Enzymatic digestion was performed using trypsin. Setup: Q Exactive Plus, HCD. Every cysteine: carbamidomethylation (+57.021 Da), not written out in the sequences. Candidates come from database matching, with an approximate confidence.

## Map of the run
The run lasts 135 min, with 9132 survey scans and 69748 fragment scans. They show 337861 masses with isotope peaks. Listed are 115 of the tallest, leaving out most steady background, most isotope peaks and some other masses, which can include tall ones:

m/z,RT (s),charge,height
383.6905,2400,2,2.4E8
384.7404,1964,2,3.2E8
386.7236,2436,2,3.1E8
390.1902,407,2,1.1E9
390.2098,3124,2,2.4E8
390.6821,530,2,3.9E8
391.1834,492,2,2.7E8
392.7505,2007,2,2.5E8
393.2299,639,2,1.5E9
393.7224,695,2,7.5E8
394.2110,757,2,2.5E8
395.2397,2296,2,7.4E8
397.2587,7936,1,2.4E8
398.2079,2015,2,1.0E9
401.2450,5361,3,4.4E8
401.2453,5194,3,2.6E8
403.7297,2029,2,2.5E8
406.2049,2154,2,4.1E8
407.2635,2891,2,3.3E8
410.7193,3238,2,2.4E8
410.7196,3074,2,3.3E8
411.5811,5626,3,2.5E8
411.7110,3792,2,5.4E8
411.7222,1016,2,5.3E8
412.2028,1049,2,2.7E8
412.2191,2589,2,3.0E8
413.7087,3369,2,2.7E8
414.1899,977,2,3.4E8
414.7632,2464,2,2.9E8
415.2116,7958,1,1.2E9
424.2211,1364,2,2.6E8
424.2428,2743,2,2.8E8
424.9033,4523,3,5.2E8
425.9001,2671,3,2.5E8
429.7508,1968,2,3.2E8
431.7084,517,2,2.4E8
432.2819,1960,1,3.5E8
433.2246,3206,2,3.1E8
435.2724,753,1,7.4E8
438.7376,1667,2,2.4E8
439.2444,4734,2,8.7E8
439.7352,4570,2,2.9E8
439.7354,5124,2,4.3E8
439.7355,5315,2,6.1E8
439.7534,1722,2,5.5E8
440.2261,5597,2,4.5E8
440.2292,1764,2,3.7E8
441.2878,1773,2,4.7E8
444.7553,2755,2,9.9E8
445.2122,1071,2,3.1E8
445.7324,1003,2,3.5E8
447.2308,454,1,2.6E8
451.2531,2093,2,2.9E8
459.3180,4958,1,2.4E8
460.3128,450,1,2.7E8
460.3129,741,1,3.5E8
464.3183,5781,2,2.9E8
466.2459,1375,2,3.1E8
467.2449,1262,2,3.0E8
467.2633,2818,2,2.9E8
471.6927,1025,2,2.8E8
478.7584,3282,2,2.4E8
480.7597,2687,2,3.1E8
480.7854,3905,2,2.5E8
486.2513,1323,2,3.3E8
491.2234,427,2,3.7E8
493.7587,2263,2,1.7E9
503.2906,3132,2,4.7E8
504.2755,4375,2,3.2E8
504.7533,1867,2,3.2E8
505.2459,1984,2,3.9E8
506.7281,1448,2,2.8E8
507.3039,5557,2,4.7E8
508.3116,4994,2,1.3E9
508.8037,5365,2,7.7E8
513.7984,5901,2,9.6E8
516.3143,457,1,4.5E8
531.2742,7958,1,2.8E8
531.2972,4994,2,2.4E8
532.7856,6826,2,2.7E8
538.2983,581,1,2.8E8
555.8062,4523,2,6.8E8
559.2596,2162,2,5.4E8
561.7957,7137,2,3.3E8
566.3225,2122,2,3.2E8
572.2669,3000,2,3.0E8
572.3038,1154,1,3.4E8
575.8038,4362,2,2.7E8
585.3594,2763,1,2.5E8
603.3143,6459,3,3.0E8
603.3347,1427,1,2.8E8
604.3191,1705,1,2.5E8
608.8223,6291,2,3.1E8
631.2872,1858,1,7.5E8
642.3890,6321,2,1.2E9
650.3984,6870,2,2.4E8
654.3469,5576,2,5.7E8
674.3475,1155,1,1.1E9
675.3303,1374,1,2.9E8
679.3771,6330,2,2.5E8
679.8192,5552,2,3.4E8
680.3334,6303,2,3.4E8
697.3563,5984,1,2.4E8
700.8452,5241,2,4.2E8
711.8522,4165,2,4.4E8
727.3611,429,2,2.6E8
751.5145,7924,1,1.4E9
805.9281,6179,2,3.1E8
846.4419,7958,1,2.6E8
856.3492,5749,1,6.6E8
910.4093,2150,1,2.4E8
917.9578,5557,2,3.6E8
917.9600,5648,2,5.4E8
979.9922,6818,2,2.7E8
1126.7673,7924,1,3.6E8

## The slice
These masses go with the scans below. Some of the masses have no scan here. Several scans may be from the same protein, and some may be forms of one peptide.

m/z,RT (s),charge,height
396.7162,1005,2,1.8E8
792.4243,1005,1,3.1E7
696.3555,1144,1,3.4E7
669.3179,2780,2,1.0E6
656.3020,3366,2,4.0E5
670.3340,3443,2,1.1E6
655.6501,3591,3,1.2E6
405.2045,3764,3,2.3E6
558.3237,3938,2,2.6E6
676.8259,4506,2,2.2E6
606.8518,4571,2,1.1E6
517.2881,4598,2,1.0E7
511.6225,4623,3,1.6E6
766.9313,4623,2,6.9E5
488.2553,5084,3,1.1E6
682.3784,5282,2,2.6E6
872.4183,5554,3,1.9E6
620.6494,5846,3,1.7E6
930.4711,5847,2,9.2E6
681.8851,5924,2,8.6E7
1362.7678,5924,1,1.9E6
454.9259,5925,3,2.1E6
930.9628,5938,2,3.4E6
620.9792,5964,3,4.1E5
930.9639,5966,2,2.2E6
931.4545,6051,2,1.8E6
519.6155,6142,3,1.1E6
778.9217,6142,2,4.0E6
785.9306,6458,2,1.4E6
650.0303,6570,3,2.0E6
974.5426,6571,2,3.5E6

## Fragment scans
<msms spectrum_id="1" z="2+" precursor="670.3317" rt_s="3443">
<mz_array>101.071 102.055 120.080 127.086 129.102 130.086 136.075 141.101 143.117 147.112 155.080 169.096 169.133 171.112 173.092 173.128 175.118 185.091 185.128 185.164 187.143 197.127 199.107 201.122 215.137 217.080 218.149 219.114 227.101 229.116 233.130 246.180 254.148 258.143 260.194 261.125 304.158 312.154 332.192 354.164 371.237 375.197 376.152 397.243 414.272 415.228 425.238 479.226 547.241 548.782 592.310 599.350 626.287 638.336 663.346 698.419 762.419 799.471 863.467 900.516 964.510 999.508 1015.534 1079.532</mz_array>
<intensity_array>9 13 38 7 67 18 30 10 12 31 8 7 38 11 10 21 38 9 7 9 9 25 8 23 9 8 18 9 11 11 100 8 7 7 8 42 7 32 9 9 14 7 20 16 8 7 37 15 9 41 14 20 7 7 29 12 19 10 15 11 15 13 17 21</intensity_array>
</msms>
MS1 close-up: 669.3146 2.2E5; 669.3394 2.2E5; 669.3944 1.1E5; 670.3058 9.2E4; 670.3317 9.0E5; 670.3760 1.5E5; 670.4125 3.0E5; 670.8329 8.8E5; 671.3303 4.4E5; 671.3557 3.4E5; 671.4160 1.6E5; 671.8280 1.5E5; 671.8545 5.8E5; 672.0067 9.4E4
What it could be:
1. M(ox)LDTTVALM(ox)NAK (very strong, 99%)
Explained peaks:
* 129.102 = y1-H2O+
* 130.086 = y1-NH3+
* 147.112 = y1+
* 197.127 = b2-CH4SO+
* 201.122 = y2-NH3+
* 218.149 = y2+
* 233.130 = a2+
* 261.125 = b2+
* 312.154 = b3-CH4SO+
* 332.192 = y3+
* 376.152 = b3+
* 415.228 = y4-CH4SO+
* 479.226 = y4+
* 592.310 = y5+
* 599.350 = y6-CH4SO+
* 638.336 = precursor-CH4SO++
* 663.346 = y6+
* 698.419 = y7-CH4SO+
* 762.419 = y7+
* 863.467 = y8+
* 900.516 = y9-CH4SO+
* 964.510 = y9+
* 1015.534 = y10-CH4SO+
* 1079.532 = y10+

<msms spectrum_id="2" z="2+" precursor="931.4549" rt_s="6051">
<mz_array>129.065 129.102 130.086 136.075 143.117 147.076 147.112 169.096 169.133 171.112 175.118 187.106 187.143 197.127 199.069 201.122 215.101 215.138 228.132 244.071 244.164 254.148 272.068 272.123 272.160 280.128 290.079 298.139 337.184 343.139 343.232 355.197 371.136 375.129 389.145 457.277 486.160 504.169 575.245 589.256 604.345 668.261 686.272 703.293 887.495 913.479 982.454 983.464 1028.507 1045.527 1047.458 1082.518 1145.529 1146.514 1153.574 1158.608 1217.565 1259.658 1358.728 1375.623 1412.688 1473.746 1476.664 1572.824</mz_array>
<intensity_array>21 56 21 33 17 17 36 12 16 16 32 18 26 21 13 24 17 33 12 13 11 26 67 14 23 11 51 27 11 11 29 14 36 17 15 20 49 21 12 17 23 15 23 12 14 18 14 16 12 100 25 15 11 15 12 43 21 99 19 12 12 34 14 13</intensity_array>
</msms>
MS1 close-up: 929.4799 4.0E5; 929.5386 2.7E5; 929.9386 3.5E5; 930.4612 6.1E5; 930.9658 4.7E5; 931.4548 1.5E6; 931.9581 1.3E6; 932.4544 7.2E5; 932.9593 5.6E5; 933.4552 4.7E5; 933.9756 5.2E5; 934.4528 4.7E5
What it could be:
1. ECVN(deam)VTINPTQ(deam)FNPVK (moderate, 80%)
2. ECVN(deam)VTIN(deam)PTQFNPVK (very weak, 20%)
Positional isomers that this scan does not fully resolve.
Explained peaks under the best match:
* 129.102 = y1-H2O+
* 130.086 = y1-NH3+
* 147.112 = y1+
* 169.133 = internal-PV-CO
* 187.106 = internal-VN(deam)-CO
* 187.143 = internal-TI-CO
* 197.127 = internal-PV
* 201.122 = internal-VT
* 215.101 = internal-VN(deam)
* 215.138 = internal-TI
* 228.132 = internal-IN
* 272.068 = b2-H2O+
* 290.079 = b2+
* 343.232 = y3+
* 371.136 = b3-H2O+
* 375.129 = internal-CVN(deam)
* 389.145 = b3+
* 457.277 = y4+
* 486.160 = b4-H2O+
* 504.169 = b4+
* 589.256 = internal-PTQ(deam)FN
* 604.345 = y5+
* 686.272 = b6-H2O+
* 913.479 = y8-H2O+
* 1028.507 = y9-NH3+
* 1045.527 = y9+
* 1158.608 = y10+
* 1259.658 = y11+
* 1358.728 = y12+
* 1473.746 = y13+
* 1572.824 = y14+

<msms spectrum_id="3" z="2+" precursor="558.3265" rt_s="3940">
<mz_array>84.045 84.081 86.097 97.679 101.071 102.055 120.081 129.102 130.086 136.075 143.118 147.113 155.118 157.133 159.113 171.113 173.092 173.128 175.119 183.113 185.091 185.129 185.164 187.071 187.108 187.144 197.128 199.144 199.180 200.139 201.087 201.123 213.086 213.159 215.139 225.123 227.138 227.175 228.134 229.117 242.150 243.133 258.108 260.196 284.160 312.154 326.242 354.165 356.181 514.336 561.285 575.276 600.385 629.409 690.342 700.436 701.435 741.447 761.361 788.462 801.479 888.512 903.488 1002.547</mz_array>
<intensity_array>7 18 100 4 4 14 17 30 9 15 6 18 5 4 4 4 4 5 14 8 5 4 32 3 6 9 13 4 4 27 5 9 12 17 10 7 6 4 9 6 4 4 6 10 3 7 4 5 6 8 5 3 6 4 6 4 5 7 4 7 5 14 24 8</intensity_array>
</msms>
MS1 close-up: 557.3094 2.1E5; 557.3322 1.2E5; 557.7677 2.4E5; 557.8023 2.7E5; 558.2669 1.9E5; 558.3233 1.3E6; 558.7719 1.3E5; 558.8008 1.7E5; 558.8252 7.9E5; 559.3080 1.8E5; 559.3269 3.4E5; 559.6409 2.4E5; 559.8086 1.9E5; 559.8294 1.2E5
What it could be:
1. IVDSTGALALR (moderate, 75%)
2. LVIPFEELR (very weak, 20%)
Different peptides fit this precursor.
Explained peaks under the best match:
* 86.097 = imm. L/I
* 175.119 = y1+
* 185.164 = a2+
* 213.159 = b2+
* 242.150 = internal-GAL
* 600.385 = y6+
* 701.435 = y7+
* 788.462 = y8+
* 903.488 = y9+
* 1002.547 = y10+

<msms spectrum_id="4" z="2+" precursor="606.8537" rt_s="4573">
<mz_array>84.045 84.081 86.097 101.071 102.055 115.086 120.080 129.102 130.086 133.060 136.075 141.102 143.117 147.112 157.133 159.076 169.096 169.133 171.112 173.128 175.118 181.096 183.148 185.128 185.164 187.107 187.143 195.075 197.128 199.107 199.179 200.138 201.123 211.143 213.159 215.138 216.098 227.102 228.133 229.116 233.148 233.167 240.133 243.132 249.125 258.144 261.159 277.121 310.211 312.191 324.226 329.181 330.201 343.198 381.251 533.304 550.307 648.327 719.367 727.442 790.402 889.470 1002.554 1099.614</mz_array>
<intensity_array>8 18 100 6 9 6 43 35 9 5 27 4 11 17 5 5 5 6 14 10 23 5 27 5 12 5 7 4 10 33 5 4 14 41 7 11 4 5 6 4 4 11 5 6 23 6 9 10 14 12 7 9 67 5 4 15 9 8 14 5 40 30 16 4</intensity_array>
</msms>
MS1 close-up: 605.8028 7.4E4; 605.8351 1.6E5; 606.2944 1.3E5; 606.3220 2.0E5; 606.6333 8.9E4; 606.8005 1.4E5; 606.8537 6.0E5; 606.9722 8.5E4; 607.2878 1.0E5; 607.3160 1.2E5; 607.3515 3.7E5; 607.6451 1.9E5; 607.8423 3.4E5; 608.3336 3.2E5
What it could be:
1. IPLVAADTGSIR (very strong, 99%)
Explained peaks:
* 86.097 = imm. L/I
* 175.118 = y1+
* 183.148 = a2+
* 211.143 = b2+
* 240.133 = internal-GSI-H2O
* 258.144 = internal-GSI
* 310.211 = internal-PLV
* 324.226 = b3+
* 381.251 = internal-PLVA
* 533.304 = y5+
* 550.307 = y11++
* 648.327 = y6+
* 719.367 = y7+
* 790.402 = y8+
* 889.470 = y9+
* 1002.554 = y10+
* 1099.614 = y11+

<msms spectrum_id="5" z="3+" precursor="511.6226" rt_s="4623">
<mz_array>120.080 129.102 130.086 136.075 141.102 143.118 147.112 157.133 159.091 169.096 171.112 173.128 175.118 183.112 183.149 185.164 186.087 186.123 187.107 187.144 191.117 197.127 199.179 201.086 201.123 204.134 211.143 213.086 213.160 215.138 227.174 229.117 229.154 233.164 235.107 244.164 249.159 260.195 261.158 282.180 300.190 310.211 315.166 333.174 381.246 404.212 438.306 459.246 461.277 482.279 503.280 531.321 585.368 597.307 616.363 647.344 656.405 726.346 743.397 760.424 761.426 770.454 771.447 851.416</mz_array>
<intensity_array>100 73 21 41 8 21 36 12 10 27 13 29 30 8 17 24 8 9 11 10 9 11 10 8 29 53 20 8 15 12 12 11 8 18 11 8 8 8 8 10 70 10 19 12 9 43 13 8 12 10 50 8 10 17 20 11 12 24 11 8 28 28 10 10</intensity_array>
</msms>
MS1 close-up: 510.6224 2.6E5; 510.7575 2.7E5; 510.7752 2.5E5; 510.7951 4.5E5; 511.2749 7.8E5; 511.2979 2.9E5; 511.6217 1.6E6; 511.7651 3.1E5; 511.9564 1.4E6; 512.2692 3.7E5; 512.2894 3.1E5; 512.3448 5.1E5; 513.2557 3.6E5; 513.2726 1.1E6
What it could be:
1. KPLVFANM(ox)LVAEGK (very strong, 99%)
Explained peaks:
* 120.080 = imm. F
* 129.102 = y1-H2O+
* 130.086 = y1-NH3+
* 147.112 = y1+
* 186.123 = y2-H2O+
* 187.107 = y2-NH3+
* 204.134 = y2+
* 211.143 = b4-NH3++
* 310.211 = internal-PLV
* 315.166 = y3-H2O+
* 333.174 = y3+
* 404.212 = y4+
* 438.306 = b4+
* 459.246 = b8++
* 503.280 = y5+
* 585.368 = b5+
* 616.363 = y6+
* 656.405 = b6+
* 770.454 = b7+

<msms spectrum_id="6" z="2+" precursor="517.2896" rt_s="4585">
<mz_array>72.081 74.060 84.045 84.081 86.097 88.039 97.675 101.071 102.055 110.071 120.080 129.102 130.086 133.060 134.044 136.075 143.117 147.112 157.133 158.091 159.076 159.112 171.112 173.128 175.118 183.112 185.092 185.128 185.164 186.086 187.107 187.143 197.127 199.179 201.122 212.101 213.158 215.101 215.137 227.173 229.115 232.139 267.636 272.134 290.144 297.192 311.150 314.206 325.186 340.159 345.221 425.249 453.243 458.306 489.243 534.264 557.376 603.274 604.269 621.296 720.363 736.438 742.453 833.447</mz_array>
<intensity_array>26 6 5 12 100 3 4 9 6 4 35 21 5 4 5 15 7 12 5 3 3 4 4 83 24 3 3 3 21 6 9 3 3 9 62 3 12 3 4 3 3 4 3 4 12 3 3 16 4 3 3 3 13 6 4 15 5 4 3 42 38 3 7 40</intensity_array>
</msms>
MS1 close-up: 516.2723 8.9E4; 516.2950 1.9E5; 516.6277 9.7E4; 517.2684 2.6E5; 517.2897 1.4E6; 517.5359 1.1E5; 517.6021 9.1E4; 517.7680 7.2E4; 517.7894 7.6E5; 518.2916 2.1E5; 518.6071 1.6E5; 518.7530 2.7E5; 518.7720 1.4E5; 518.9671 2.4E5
What it could be:
1. TVLVSPFDR (very strong, 99%)
Explained peaks:
* 72.081 = imm. V
* 74.060 = a1+
* 86.097 = imm. L/I
* 88.039 = imm. D
* 120.080 = imm. F
* 158.091 = y1-NH3+
* 159.112 = internal-VS-CO
* 173.128 = a2+
* 175.118 = y1+
* 183.112 = b2-H2O+
* 185.092 = internal-SP
* 185.164 = internal-VL-CO
* 187.107 = internal-VS
* 201.122 = b2+
* 213.158 = internal-VL
* 267.636 = y4++
* 272.134 = y2-H2O+
* 290.144 = y2+
* 311.150 = y5++
* 314.206 = b3+
* 534.264 = y4+
* 604.269 = y5-NH3+
* 621.296 = y5+
* 720.363 = y6+
* 833.447 = y7+

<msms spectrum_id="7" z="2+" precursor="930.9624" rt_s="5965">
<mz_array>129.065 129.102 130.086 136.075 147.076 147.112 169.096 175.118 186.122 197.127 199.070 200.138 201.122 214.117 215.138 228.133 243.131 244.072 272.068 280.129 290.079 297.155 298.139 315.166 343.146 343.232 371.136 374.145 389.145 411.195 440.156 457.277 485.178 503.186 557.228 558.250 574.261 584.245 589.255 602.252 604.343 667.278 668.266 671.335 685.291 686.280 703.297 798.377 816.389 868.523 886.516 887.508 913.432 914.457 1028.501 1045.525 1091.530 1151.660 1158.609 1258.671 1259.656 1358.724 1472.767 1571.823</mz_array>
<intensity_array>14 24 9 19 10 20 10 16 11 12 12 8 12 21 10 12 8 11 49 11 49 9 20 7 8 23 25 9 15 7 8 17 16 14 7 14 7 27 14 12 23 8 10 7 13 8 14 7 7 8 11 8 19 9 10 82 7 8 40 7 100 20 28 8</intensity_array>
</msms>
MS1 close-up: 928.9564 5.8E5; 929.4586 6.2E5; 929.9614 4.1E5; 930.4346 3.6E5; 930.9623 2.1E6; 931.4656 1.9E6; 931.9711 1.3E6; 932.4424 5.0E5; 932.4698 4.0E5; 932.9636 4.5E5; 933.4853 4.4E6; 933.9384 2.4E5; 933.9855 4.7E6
What it could be:
1. ECVNVTINPTQ(deam)FNPVK (strong, 90%)
2. ECVNVTIN(deam)PTQFNPVK (very weak, 5%)
Positional isomers that this scan does not fully resolve.
Explained peaks under the best match:
* 129.102 = y1-H2O+
* 130.086 = y1-NH3+
* 147.112 = y1+
* 186.122 = internal-VN-CO
* 197.127 = internal-PV
* 200.138 = internal-IN-CO
* 201.122 = internal-VT
* 214.117 = internal-VN
* 215.138 = internal-TI
* 228.133 = internal-IN
* 272.068 = b2-H2O+
* 290.079 = b2+
* 297.155 = internal-NVT-H2O
* 315.166 = internal-NVT
* 343.232 = y3+
* 371.136 = b3-H2O+
* 374.145 = internal-CVN
* 389.145 = b3+
* 457.277 = y4+
* 485.178 = b4-H2O+
* 503.186 = b4+
* 574.261 = a5+
* 584.245 = b5-H2O+
* 589.255 = internal-PTQ(deam)FN
* 602.252 = b5+
* 604.343 = y5+
* 685.291 = b6-H2O+
* 686.280 = b6-NH3+
* 703.297 = b6+
* 798.377 = b7-H2O+
* 816.389 = b7+
* 914.457 = y8-NH3+
* 1028.501 = y9-NH3+
* 1045.525 = y9+
* 1158.609 = y10+
* 1259.656 = y11+
* 1358.724 = y12+
* 1472.767 = y13+
* 1571.823 = y14+

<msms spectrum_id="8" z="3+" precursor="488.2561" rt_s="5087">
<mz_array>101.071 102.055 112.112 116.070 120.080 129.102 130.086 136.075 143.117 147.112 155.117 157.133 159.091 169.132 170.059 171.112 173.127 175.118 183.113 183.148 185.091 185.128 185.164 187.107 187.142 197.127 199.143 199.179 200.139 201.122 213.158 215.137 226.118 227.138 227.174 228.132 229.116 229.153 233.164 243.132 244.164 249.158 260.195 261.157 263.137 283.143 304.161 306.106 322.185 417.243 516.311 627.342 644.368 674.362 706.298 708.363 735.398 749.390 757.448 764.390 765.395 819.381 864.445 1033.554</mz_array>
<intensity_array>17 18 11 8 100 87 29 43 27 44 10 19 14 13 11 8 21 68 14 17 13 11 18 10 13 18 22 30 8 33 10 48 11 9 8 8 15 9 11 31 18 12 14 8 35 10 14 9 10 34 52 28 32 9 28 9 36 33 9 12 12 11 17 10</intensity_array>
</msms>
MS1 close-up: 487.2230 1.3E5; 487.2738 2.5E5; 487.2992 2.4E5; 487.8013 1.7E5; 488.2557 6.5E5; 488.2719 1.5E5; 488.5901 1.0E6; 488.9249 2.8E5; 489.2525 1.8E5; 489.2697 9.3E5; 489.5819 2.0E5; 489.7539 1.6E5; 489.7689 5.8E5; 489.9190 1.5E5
What it could be:
1. ADDKFEIQVLER (very strong, 99%)
Explained peaks:
* 101.071 = imm. Q
* 102.055 = imm. E
* 120.080 = imm. F
* 175.118 = y1+
* 304.161 = y2+
* 417.243 = y3+
* 516.311 = y4+
* 627.342 = y5-NH3+
* 644.368 = y5+
* 706.298 = b6+
* 757.448 = y6+
* 819.381 = b7+
* 1033.554 = y8+

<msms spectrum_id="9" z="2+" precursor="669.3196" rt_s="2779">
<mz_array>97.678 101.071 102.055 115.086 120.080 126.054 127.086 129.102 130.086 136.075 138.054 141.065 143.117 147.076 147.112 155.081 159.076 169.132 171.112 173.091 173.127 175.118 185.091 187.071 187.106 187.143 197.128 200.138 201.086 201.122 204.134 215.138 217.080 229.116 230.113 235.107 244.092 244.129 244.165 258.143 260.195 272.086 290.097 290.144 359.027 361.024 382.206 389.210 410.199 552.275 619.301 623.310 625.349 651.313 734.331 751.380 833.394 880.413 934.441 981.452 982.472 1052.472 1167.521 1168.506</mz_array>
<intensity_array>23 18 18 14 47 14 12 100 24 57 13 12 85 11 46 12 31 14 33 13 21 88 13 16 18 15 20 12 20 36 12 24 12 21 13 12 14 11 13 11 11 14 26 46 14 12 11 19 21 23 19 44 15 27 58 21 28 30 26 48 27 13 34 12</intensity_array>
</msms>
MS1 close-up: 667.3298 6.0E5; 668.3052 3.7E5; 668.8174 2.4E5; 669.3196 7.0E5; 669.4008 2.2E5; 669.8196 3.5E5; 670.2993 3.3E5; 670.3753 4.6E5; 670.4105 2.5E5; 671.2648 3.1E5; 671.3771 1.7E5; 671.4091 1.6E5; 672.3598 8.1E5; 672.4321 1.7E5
What it could be:
1. GLDATEQAYVDR (very strong, 99%)
Explained peaks:
* 101.071 = imm. Q
* 102.055 = imm. E
* 136.075 = imm. Y
* 143.117 = a2+
* 171.112 = b2+
* 175.118 = y1+
* 258.143 = a3+
* 290.144 = y2+
* 389.210 = y3+
* 552.275 = y4+
* 623.310 = y5+
* 880.413 = y7+
* 981.452 = y8+
* 1167.521 = y10+

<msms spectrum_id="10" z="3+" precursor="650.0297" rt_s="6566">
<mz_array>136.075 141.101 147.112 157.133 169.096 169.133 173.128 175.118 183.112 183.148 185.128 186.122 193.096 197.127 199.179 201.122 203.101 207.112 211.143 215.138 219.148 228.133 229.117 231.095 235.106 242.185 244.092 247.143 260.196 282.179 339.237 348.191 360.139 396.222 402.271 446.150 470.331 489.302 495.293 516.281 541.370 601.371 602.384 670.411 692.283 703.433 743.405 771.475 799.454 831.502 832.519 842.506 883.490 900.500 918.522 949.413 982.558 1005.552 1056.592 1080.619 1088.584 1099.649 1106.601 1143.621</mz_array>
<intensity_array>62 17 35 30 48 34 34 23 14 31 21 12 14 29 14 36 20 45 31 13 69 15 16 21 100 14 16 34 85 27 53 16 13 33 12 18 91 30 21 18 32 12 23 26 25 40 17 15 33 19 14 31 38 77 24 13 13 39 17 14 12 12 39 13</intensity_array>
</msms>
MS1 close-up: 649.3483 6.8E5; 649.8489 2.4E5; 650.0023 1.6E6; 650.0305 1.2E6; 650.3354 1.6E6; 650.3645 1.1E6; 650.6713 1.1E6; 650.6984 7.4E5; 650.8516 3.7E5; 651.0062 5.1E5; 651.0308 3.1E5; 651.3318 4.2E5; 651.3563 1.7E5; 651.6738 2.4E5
What it could be:
1. YAIPAINVTSSQTLSAALK (very strong, 99%)
Explained peaks:
* 136.075 = imm. Y
* 147.112 = y1+
* 207.112 = a2+
* 235.106 = b2+
* 242.185 = y2-H2O+
* 260.196 = y2+
* 282.179 = internal-AIP
* 348.191 = b3+
* 396.222 = internal-PAIN
* 402.271 = y4+
* 489.302 = y5+
* 495.293 = internal-PAINV
* 516.281 = b5+
* 602.384 = y6+
* 703.433 = y7+
* 743.405 = b7+
* 918.522 = y9+
* 1005.552 = y10+
* 1088.584 = y11-H2O+
* 1106.601 = y11+

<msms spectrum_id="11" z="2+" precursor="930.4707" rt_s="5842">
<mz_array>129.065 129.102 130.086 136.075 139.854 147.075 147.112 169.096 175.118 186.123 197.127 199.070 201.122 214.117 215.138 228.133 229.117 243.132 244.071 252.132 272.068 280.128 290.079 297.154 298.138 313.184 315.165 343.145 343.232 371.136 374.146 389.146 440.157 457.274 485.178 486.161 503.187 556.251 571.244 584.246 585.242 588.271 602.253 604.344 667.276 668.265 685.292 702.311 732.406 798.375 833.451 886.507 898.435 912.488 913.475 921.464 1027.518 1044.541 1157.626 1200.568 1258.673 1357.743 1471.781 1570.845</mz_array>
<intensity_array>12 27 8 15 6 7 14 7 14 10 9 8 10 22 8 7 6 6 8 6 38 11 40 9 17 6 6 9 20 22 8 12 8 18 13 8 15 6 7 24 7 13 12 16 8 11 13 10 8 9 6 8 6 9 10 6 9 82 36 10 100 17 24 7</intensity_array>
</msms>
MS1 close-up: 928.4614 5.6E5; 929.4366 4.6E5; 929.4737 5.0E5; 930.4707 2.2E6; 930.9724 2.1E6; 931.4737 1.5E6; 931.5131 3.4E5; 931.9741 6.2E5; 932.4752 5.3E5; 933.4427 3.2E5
Against scan 7, this peptide measures about 0.98 Da lighter. The peaks in common include scan 7's b2+, b3+, b4+, b5+, y1+, y3+, y4+ and y5+. Shifted by that mass: that scan's y9+ to 1044.541, y10+ to 1157.626, y11+ to 1258.673, y12+ to 1357.743, y13+ to 1471.781.
What it could be:
1. ECVNVTINPTQFNPVK (very strong, 99%)
Explained peaks:
* 129.102 = y1-H2O+
* 130.086 = y1-NH3+
* 147.112 = y1+
* 186.123 = internal-VN-CO
* 197.127 = internal-PV
* 201.122 = internal-VT
* 214.117 = internal-VN
* 215.138 = internal-TI
* 228.133 = internal-IN
* 272.068 = b2-H2O+
* 290.079 = b2+
* 297.154 = internal-NVT-H2O
* 313.184 = internal-VNV
* 315.165 = internal-NVT
* 343.232 = y3+
* 371.136 = b3-H2O+
* 374.146 = internal-CVN
* 389.146 = b3+
* 457.274 = y4+
* 485.178 = b4-H2O+
* 486.161 = b4-NH3+
* 503.187 = b4+
* 584.246 = b5-H2O+
* 588.271 = internal-PTQFN
* 602.253 = b5+
* 604.344 = y5+
* 685.292 = b6-H2O+
* 732.406 = y6+
* 798.375 = b7-H2O+
* 833.451 = y7+
* 912.488 = y8-H2O+
* 913.475 = y8-NH3+
* 921.464 = precursor-H2O++
* 1027.518 = y9-NH3+
* 1044.541 = y9+
* 1157.626 = y10+
* 1258.673 = y11+
* 1357.743 = y12+
* 1471.781 = y13+
* 1570.845 = y14+

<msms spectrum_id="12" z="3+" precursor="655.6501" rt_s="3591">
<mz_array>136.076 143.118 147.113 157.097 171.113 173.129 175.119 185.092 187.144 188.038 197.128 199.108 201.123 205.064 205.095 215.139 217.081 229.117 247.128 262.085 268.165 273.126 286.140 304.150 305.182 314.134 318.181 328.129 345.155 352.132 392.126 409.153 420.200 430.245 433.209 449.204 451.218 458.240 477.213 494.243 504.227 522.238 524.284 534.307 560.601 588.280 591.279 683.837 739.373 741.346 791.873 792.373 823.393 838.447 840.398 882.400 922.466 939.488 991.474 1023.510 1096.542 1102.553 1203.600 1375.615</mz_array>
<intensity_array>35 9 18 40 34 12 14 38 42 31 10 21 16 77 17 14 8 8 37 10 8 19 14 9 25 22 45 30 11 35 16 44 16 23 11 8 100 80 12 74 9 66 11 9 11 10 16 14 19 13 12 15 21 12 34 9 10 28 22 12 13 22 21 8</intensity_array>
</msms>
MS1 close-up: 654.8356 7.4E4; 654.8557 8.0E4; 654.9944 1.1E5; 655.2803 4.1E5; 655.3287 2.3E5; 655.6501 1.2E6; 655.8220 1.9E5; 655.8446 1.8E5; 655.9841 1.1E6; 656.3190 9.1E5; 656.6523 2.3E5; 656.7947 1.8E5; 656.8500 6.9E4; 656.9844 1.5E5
What it could be:
1. SPTPTDYTYTVYRDGTK (strong, 90%)
Explained peaks:
* 136.076 = imm. Y
* 147.113 = y1+
* 157.097 = a2+
* 185.092 = b2+
* 286.140 = b3+
* 305.182 = y3+
* 314.134 = internal-PTD
* 560.601 = y14+++
* 683.837 = y11++
* 739.373 = y6+
* 741.346 = y12++
* 791.873 = y13++
* 792.373 = y13++ M+1
* 838.447 = y7+
* 840.398 = y14++
* 922.466 = y8-NH3+
* 939.488 = y8+
* 1102.553 = y9+
* 1203.600 = y10+

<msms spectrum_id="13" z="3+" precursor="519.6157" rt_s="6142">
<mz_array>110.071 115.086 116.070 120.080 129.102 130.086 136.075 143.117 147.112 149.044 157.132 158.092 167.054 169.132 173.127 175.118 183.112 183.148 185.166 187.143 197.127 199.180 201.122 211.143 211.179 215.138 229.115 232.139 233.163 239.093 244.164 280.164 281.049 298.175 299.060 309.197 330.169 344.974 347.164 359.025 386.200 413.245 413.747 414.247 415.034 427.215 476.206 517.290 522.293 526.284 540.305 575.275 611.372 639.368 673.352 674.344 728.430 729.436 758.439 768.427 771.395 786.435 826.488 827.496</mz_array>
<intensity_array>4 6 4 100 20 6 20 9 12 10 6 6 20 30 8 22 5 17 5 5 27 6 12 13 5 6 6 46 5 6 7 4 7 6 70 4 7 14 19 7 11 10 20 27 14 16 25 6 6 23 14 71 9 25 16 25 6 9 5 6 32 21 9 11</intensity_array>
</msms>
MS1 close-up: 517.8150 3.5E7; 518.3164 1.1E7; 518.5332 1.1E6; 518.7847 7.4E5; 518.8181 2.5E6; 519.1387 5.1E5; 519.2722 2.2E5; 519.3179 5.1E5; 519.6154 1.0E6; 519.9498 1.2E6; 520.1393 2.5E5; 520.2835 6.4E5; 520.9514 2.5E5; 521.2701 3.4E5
What it could be:
1. IPVTEVFPVVEDGR (very strong, 99%)
Explained peaks:
* 120.080 = imm. F
* 158.092 = y1-NH3+
* 169.132 = internal-PV-CO
* 173.127 = internal-VT-CO
* 175.118 = y1+
* 183.112 = internal-VT-H2O
* 183.148 = a2+
* 197.127 = internal-PV
* 201.122 = internal-VT
* 211.143 = b2+
* 229.115 = internal-EV
* 232.139 = y2+
* 280.164 = internal-PVT-H2O
* 298.175 = internal-PVT
* 347.164 = y3+
* 386.200 = y7++
* 427.215 = internal-PVTE
* 476.206 = y4+
* 522.293 = b5-H2O+
* 526.284 = internal-PVTEV
* 540.305 = b5+
* 575.275 = y5+
* 611.372 = a6+
* 639.368 = b6+
* 673.352 = internal-PVTEVF
* 674.344 = y6+
* 758.439 = a7+
* 768.427 = b7-H2O+
* 771.395 = y7+
* 786.435 = b7+

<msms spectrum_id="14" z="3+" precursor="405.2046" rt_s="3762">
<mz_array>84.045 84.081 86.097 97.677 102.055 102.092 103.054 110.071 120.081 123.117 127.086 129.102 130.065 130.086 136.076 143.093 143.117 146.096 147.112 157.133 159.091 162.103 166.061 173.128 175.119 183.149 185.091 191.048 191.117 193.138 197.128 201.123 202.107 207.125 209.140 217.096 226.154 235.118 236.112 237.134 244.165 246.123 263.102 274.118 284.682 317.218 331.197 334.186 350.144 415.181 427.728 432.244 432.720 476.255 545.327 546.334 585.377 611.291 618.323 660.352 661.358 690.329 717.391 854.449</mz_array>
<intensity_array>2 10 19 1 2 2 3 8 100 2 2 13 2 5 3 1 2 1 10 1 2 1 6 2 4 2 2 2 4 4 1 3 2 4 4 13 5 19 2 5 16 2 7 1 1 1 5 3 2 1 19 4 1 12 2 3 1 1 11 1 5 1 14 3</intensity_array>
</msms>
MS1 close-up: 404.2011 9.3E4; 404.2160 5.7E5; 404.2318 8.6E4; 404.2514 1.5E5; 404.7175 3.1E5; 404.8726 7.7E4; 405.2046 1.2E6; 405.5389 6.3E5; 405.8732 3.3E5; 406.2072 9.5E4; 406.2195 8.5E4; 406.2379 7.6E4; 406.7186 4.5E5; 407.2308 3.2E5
What it could be:
1. FDPHVWTSPK (very strong, 99%)
Explained peaks:
* 84.081 = imm. K-NH3
* 110.071 = imm. H
* 120.081 = imm. F
* 129.102 = y1-H2O+
* 130.086 = y1-NH3+
* 147.112 = y1+
* 159.091 = imm. W
* 185.091 = internal-SP
* 207.125 = internal-PH-CO
* 209.140 = internal-HV-CO
* 226.154 = y2-H2O+
* 235.118 = internal-PH
* 237.134 = internal-HV
* 244.165 = y2+
* 263.102 = b2+
* 331.197 = y3+
* 334.186 = internal-PHV
* 350.144 = internal-DPH
* 427.728 = y7++
* 432.244 = y4+
* 476.255 = y8++
* 618.323 = y5+
* 717.391 = y6+
* 854.449 = y7+

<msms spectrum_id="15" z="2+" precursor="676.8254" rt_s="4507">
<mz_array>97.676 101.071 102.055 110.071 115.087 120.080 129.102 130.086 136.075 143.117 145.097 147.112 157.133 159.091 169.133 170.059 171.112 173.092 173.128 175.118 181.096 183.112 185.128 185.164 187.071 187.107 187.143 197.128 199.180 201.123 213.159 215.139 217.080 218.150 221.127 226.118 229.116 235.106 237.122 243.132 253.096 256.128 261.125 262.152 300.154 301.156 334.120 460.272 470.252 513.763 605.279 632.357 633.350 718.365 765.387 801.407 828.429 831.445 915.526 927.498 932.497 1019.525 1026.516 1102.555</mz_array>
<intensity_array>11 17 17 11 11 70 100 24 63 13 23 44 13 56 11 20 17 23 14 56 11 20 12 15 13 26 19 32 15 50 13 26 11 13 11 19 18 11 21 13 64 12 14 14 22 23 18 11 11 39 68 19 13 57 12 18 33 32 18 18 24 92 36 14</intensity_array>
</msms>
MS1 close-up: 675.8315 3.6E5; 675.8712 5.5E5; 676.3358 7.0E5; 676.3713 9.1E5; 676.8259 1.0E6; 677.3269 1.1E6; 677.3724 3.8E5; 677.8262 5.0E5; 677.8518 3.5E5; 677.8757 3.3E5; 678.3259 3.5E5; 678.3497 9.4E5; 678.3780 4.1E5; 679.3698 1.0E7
What it could be:
1. WM(ox)STLLGCAAAR (very strong, 99%)
Explained peaks:
* 159.091 = imm. W
* 175.118 = y1+
* 334.120 = b2+
* 605.279 = y6+
* 718.365 = y7+
* 831.445 = y8+
* 932.497 = y9+
* 1019.525 = y10+
* 1102.555 = y11-CH4SO+

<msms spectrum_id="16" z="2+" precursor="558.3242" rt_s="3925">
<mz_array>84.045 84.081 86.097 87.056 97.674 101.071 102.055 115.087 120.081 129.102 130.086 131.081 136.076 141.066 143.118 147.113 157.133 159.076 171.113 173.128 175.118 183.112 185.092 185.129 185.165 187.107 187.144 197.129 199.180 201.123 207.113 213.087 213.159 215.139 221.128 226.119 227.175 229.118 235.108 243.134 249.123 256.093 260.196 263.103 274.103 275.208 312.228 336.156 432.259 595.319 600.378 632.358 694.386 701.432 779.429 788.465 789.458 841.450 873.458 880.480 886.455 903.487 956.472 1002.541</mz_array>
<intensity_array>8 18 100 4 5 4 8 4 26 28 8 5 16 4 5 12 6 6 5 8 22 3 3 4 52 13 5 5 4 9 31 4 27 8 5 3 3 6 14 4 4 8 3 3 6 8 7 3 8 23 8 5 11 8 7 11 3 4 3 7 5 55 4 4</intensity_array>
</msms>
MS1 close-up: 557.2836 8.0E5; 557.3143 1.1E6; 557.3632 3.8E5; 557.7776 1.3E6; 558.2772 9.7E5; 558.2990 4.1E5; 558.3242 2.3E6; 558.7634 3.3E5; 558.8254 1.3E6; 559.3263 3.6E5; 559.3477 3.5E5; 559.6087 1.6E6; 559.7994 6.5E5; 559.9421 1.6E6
What it could be:
1. IVDSTGALALR (very strong, 99%)
Explained peaks:
* 86.097 = imm. L/I
* 131.081 = internal-TG-CO
* 141.066 = internal-TG-H2O
* 157.133 = internal-AL-CO
* 159.076 = internal-TG
* 175.118 = y1+
* 185.129 = internal-AL
* 185.165 = a2+
* 213.159 = b2+
* 600.378 = y6+
* 701.432 = y7+
* 788.465 = y8+
* 886.455 = y9-NH3+
* 903.487 = y9+
* 1002.541 = y10+

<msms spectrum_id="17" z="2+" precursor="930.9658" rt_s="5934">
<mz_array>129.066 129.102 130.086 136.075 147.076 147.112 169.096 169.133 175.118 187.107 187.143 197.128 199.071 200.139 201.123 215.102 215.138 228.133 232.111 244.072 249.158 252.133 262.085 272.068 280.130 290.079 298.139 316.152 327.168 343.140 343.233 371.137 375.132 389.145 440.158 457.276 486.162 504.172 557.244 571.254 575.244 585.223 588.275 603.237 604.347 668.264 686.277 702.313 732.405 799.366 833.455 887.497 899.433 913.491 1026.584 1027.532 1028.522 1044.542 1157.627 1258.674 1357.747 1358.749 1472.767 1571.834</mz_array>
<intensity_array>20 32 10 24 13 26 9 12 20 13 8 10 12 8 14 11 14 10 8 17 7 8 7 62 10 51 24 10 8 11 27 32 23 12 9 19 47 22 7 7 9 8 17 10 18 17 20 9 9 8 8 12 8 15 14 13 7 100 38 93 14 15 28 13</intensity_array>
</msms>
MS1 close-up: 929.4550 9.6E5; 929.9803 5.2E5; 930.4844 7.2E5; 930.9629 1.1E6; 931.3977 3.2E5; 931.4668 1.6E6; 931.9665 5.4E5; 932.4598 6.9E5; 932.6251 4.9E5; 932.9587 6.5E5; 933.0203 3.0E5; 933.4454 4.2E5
The same precursor as scan 7. A modification may sit on another residue here, which would move the fragments between the two sites. Recurring here: that scan's b2+, b3+, y1+, y3+, y4+, y5+, y13+ and y14+.
What it could be:
1. ECVN(deam)VTINPTQFNPVK (very strong, 99%)
Explained peaks:
* 129.102 = y1-H2O+
* 130.086 = y1-NH3+
* 147.112 = y1+
* 169.133 = internal-PV-CO
* 187.107 = internal-VN(deam)-CO
* 187.143 = internal-TI-CO
* 197.128 = internal-PV
* 200.139 = internal-IN-CO
* 201.123 = internal-VT
* 215.102 = internal-VN(deam)
* 215.138 = internal-TI
* 228.133 = internal-IN
* 262.085 = a2+
* 272.068 = b2-H2O+
* 290.079 = b2+
* 298.139 = internal-N(deam)VT-H2O
* 316.152 = internal-N(deam)VT
* 327.168 = internal-PTQ
* 343.233 = y3+
* 371.137 = b3-H2O+
* 375.132 = internal-CVN(deam)
* 389.145 = b3+
* 457.276 = y4+
* 486.162 = b4-H2O+
* 504.172 = b4+
* 575.244 = a5+
* 585.223 = b5-H2O+
* 588.275 = internal-PTQFN
* 603.237 = b5+
* 604.347 = y5+
* 686.277 = b6-H2O+
* 732.405 = y6+
* 799.366 = b7-H2O+
* 833.455 = y7+
* 1044.542 = y9+
* 1157.627 = y10+
* 1258.674 = y11+
* 1357.747 = y12+
* 1358.749 = y12+ M+1
* 1472.767 = y13+
* 1571.834 = y14+

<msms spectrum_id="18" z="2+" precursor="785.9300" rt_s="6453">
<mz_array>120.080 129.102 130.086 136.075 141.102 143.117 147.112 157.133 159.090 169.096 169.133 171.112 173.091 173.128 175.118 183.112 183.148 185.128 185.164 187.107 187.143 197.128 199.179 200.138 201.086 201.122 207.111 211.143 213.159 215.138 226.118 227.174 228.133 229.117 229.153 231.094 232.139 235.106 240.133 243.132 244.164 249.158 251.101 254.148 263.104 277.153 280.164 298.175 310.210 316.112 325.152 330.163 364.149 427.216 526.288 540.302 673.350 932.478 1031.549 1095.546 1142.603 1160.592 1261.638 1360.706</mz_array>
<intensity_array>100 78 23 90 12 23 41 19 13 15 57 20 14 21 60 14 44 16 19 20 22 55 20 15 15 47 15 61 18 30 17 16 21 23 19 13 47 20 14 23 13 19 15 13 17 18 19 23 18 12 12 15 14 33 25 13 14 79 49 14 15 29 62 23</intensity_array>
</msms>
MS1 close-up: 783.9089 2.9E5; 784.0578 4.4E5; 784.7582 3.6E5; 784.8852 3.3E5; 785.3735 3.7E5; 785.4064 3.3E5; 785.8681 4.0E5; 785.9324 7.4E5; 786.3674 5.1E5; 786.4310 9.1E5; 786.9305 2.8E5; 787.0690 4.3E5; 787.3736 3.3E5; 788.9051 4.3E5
Relative to scan 13, this peptide measures about 14.02 Da heavier. Shared peaks include scan 13's b2+, b5+, y1+ and y2+.
What it could be:
1. IPVTEVFPVVED(me)GR (moderate, 65%)
2. IPVTEVFPVVE(me)DGR (very weak, 20%)
Positional isomers that this scan does not fully resolve.
Explained peaks under the best match:
* 120.080 = imm. F
* 175.118 = y1+
* 183.148 = a2+
* 211.143 = b2+
* 232.139 = y2+
* 280.164 = internal-PVT-H2O
* 298.175 = internal-PVT
* 310.210 = b3+
* 316.112 = internal-ED(me)G
* 330.163 = internal-VTE
* 427.216 = internal-PVTE
* 526.288 = internal-PVTEV
* 540.302 = b5+
* 673.350 = internal-PVTEVF
* 932.478 = y8+
* 1031.549 = y9+
* 1160.592 = y10+
* 1261.638 = y11+
* 1360.706 = y12+

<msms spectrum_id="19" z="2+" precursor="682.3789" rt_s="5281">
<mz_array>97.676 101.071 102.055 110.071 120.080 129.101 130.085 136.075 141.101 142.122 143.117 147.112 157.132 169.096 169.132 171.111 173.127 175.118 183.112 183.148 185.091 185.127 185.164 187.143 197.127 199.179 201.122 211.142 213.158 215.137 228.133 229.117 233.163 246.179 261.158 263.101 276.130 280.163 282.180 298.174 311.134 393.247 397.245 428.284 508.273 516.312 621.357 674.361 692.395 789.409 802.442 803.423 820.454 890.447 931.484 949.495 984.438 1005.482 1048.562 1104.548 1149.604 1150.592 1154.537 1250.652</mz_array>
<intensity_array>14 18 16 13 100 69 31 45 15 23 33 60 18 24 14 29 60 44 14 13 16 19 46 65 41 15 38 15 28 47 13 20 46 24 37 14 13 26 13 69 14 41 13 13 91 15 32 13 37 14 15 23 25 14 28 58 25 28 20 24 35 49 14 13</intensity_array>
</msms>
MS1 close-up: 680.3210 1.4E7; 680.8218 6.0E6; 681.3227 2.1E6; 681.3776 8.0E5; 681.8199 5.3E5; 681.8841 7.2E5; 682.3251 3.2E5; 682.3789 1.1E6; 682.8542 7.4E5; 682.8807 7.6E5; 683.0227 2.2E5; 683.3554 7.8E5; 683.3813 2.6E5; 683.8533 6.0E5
What it could be:
1. ITTVQ(deam)QAIDFVK (very strong, 99%)
Explained peaks:
* 101.071 = imm. Q
* 120.080 = imm. F
* 129.101 = y1-H2O+
* 130.085 = y1-NH3+
* 147.112 = y1+
* 157.132 = internal-AI-CO
* 173.127 = internal-TV-CO
* 183.112 = internal-TV-H2O
* 185.127 = internal-AI
* 187.143 = a2+
* 197.127 = b2-H2O+
* 201.122 = internal-TV
* 215.137 = b2+
* 229.117 = internal-VQ(deam)
* 246.179 = y2+
* 263.101 = internal-DF
* 298.174 = b3-H2O+
* 393.247 = y3+
* 397.245 = b4-H2O+
* 508.273 = y4+
* 621.357 = y5+
* 692.395 = y6+
* 802.442 = y7-H2O+
* 803.423 = y7-NH3+
* 820.454 = y7+
* 931.484 = y8-H2O+
* 949.495 = y8+
* 1048.562 = y9+
* 1149.604 = y10+
* 1250.652 = y11+

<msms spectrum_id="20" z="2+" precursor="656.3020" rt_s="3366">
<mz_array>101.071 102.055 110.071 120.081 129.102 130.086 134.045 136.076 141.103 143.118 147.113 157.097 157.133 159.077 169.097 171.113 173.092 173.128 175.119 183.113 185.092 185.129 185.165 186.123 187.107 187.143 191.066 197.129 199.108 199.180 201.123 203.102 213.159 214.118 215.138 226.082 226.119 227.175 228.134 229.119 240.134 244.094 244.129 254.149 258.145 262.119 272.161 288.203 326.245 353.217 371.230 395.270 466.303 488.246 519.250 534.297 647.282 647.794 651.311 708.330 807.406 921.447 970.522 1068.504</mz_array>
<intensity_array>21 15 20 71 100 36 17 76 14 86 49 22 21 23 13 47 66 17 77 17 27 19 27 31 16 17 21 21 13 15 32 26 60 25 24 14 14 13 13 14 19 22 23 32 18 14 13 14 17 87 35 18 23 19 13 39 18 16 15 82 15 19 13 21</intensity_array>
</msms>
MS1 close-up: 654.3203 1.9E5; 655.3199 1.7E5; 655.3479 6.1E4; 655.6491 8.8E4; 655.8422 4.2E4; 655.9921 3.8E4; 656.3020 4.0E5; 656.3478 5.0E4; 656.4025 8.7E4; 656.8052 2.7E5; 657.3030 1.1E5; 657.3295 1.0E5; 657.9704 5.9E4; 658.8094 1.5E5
What it could be:
1. QDFNVGYSPER (very strong, 99%)
Explained peaks:
* 101.071 = a1+
* 102.055 = imm. E
* 120.081 = imm. F
* 136.076 = imm. Y
* 175.119 = y1+
* 226.082 = b2-H2O+
* 244.094 = b2+
* 488.246 = y4+
* 647.794 = precursor-NH3++
* 651.311 = y5+
* 708.330 = y6+
* 807.406 = y7+
* 921.447 = y8+
* 1068.504 = y9+

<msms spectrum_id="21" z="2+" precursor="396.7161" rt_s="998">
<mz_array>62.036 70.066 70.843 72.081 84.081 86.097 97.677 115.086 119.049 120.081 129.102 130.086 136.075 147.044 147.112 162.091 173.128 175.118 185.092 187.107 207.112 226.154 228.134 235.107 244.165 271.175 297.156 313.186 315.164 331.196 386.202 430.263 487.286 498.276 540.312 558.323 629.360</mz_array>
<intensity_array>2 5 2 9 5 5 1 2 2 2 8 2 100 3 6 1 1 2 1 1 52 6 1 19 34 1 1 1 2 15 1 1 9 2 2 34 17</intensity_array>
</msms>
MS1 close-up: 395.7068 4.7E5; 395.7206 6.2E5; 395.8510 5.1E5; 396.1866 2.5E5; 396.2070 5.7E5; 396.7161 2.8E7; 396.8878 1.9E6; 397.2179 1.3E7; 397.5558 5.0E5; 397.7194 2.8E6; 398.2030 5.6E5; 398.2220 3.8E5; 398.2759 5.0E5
What it could be:
1. YAAGVSPK (very strong, 99%)
Explained peaks:
* 70.066 = imm. P
* 72.081 = imm. V
* 84.081 = imm. K-NH3
* 129.102 = y1-H2O+
* 130.086 = y1-NH3+
* 136.075 = imm. Y
* 147.112 = y1+
* 185.092 = internal-SP
* 187.107 = internal-VS
* 207.112 = a2+
* 226.154 = y2-H2O+
* 228.134 = internal-AGV
* 235.107 = b2+
* 244.165 = y2+
* 313.186 = y3-H2O+
* 315.164 = internal-AGVS
* 331.196 = y3+
* 430.263 = y4+
* 487.286 = y5+
* 540.312 = y6-H2O+
* 558.323 = y6+
* 629.360 = y7+

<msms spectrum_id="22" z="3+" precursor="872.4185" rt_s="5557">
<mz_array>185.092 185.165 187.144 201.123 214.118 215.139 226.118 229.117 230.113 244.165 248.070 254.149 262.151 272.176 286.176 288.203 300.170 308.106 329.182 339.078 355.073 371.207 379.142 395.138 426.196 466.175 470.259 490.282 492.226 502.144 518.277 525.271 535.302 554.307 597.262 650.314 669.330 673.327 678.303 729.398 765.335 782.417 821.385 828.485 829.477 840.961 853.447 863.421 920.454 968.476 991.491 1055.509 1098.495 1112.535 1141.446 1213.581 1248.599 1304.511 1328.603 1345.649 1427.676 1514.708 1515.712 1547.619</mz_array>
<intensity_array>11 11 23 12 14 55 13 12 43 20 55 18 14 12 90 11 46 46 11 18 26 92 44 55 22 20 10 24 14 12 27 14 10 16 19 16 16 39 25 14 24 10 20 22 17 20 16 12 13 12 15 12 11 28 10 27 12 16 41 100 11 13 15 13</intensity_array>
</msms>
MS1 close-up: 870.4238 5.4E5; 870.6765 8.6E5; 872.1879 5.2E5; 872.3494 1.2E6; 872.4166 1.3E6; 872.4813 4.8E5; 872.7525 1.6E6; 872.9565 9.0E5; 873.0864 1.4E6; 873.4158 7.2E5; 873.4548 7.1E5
What it could be:
1. TGAVNVEIDTTSVDTGSDALDEHLR (very strong, 99%)
Explained peaks:
* 230.113 = b3+
* 288.203 = y2+
* 329.182 = b4+
* 426.196 = b5-NH3+
* 525.271 = b6-NH3+
* 554.307 = y4+
* 669.330 = y5+
* 782.417 = y6+
* 853.447 = y7+
* 968.476 = y8+
* 1055.509 = y9+
* 1112.535 = y10+
* 1213.581 = y11+
* 1248.599 = y24-H2O++
* 1328.603 = y12+
* 1427.676 = y13+
* 1514.708 = y14+
* 1515.712 = y14+ M+1

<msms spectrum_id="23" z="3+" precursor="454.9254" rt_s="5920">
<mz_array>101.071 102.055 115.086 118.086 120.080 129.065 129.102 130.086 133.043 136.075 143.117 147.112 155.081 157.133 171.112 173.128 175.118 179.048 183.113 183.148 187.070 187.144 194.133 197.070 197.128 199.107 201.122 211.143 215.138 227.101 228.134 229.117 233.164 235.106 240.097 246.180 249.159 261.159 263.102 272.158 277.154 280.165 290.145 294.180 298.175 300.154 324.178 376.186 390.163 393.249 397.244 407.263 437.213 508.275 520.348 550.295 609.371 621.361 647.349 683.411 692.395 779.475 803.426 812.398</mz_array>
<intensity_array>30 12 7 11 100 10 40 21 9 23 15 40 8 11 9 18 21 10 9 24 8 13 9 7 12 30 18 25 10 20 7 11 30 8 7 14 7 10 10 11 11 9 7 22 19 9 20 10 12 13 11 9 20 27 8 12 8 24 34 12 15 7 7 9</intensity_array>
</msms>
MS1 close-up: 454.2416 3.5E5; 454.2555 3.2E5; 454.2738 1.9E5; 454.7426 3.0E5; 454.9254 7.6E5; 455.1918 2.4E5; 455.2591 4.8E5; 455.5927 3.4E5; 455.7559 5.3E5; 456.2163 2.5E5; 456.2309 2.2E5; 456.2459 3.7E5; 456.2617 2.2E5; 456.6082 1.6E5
Compared with scan 19, this peptide measures about 0.99 Da lighter. Shared peaks include that scan's b2+, y1+, y2+, y3+, y4+, y5+ and y6+.
What it could be:
1. ITTVQQAIDFVK (very strong, 99%)
Explained peaks:
* 101.071 = imm. Q
* 120.080 = imm. F
* 129.102 = y1-H2O+
* 130.086 = y1-NH3+
* 147.112 = y1+
* 187.144 = a2+
* 197.128 = y3++
* 215.138 = b2+
* 246.180 = y2+
* 298.175 = b3-H2O+
* 300.154 = internal-AID
* 376.186 = internal-IDF
* 393.249 = y3+
* 397.244 = b4-H2O+
* 508.275 = y4+
* 621.361 = y5+
* 692.395 = y6+
* 803.426 = y7-NH3+

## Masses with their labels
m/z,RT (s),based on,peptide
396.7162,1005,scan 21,YAAGVSPK
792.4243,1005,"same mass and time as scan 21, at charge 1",YAAGVSPK
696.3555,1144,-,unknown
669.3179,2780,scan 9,GLDATEQAYVDR
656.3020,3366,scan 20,QDFNVGYSPER
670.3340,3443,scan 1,M(ox)LDTTVALM(ox)NAK
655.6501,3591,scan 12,SPTPTDYTYTVYRDGTK
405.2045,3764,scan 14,FDPHVWTSPK
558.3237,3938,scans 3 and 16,IVDSTGALALR
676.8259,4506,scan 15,WM(ox)STLLGCAAAR
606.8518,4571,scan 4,IPLVAADTGSIR
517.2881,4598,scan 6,TVLVSPFDR
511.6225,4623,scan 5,KPLVFANM(ox)LVAEGK
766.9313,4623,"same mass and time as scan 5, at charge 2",KPLVFANM(ox)LVAEGK
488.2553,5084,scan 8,ADDKFEIQVLER
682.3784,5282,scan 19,ITTVQ(deam)QAIDFVK
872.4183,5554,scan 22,TGAVNVEIDTTSVDTGSDALDEHLR
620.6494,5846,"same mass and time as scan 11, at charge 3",ECVNVTINPTQFNPVK
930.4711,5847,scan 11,ECVNVTINPTQFNPVK
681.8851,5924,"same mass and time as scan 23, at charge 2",ITTVQQAIDFVK
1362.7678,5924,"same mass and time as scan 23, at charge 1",ITTVQQAIDFVK
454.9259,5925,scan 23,ITTVQQAIDFVK
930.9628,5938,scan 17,ECVN(deam)VTINPTQFNPVK
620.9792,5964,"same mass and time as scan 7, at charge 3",ECVNVTINPTQ(deam)FNPVK (site uncertain)
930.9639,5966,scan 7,ECVNVTINPTQ(deam)FNPVK (site uncertain)
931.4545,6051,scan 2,ECVN(deam)VTINPTQ(deam)FNPVK (site uncertain)
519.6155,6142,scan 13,IPVTEVFPVVEDGR
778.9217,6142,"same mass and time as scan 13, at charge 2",IPVTEVFPVVEDGR
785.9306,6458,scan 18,IPVTEVFPVVED(me)GR (site uncertain)
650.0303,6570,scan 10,YAIPAINVTSSQTLSAALK
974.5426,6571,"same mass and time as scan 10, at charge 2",YAIPAINVTSSQTLSAALK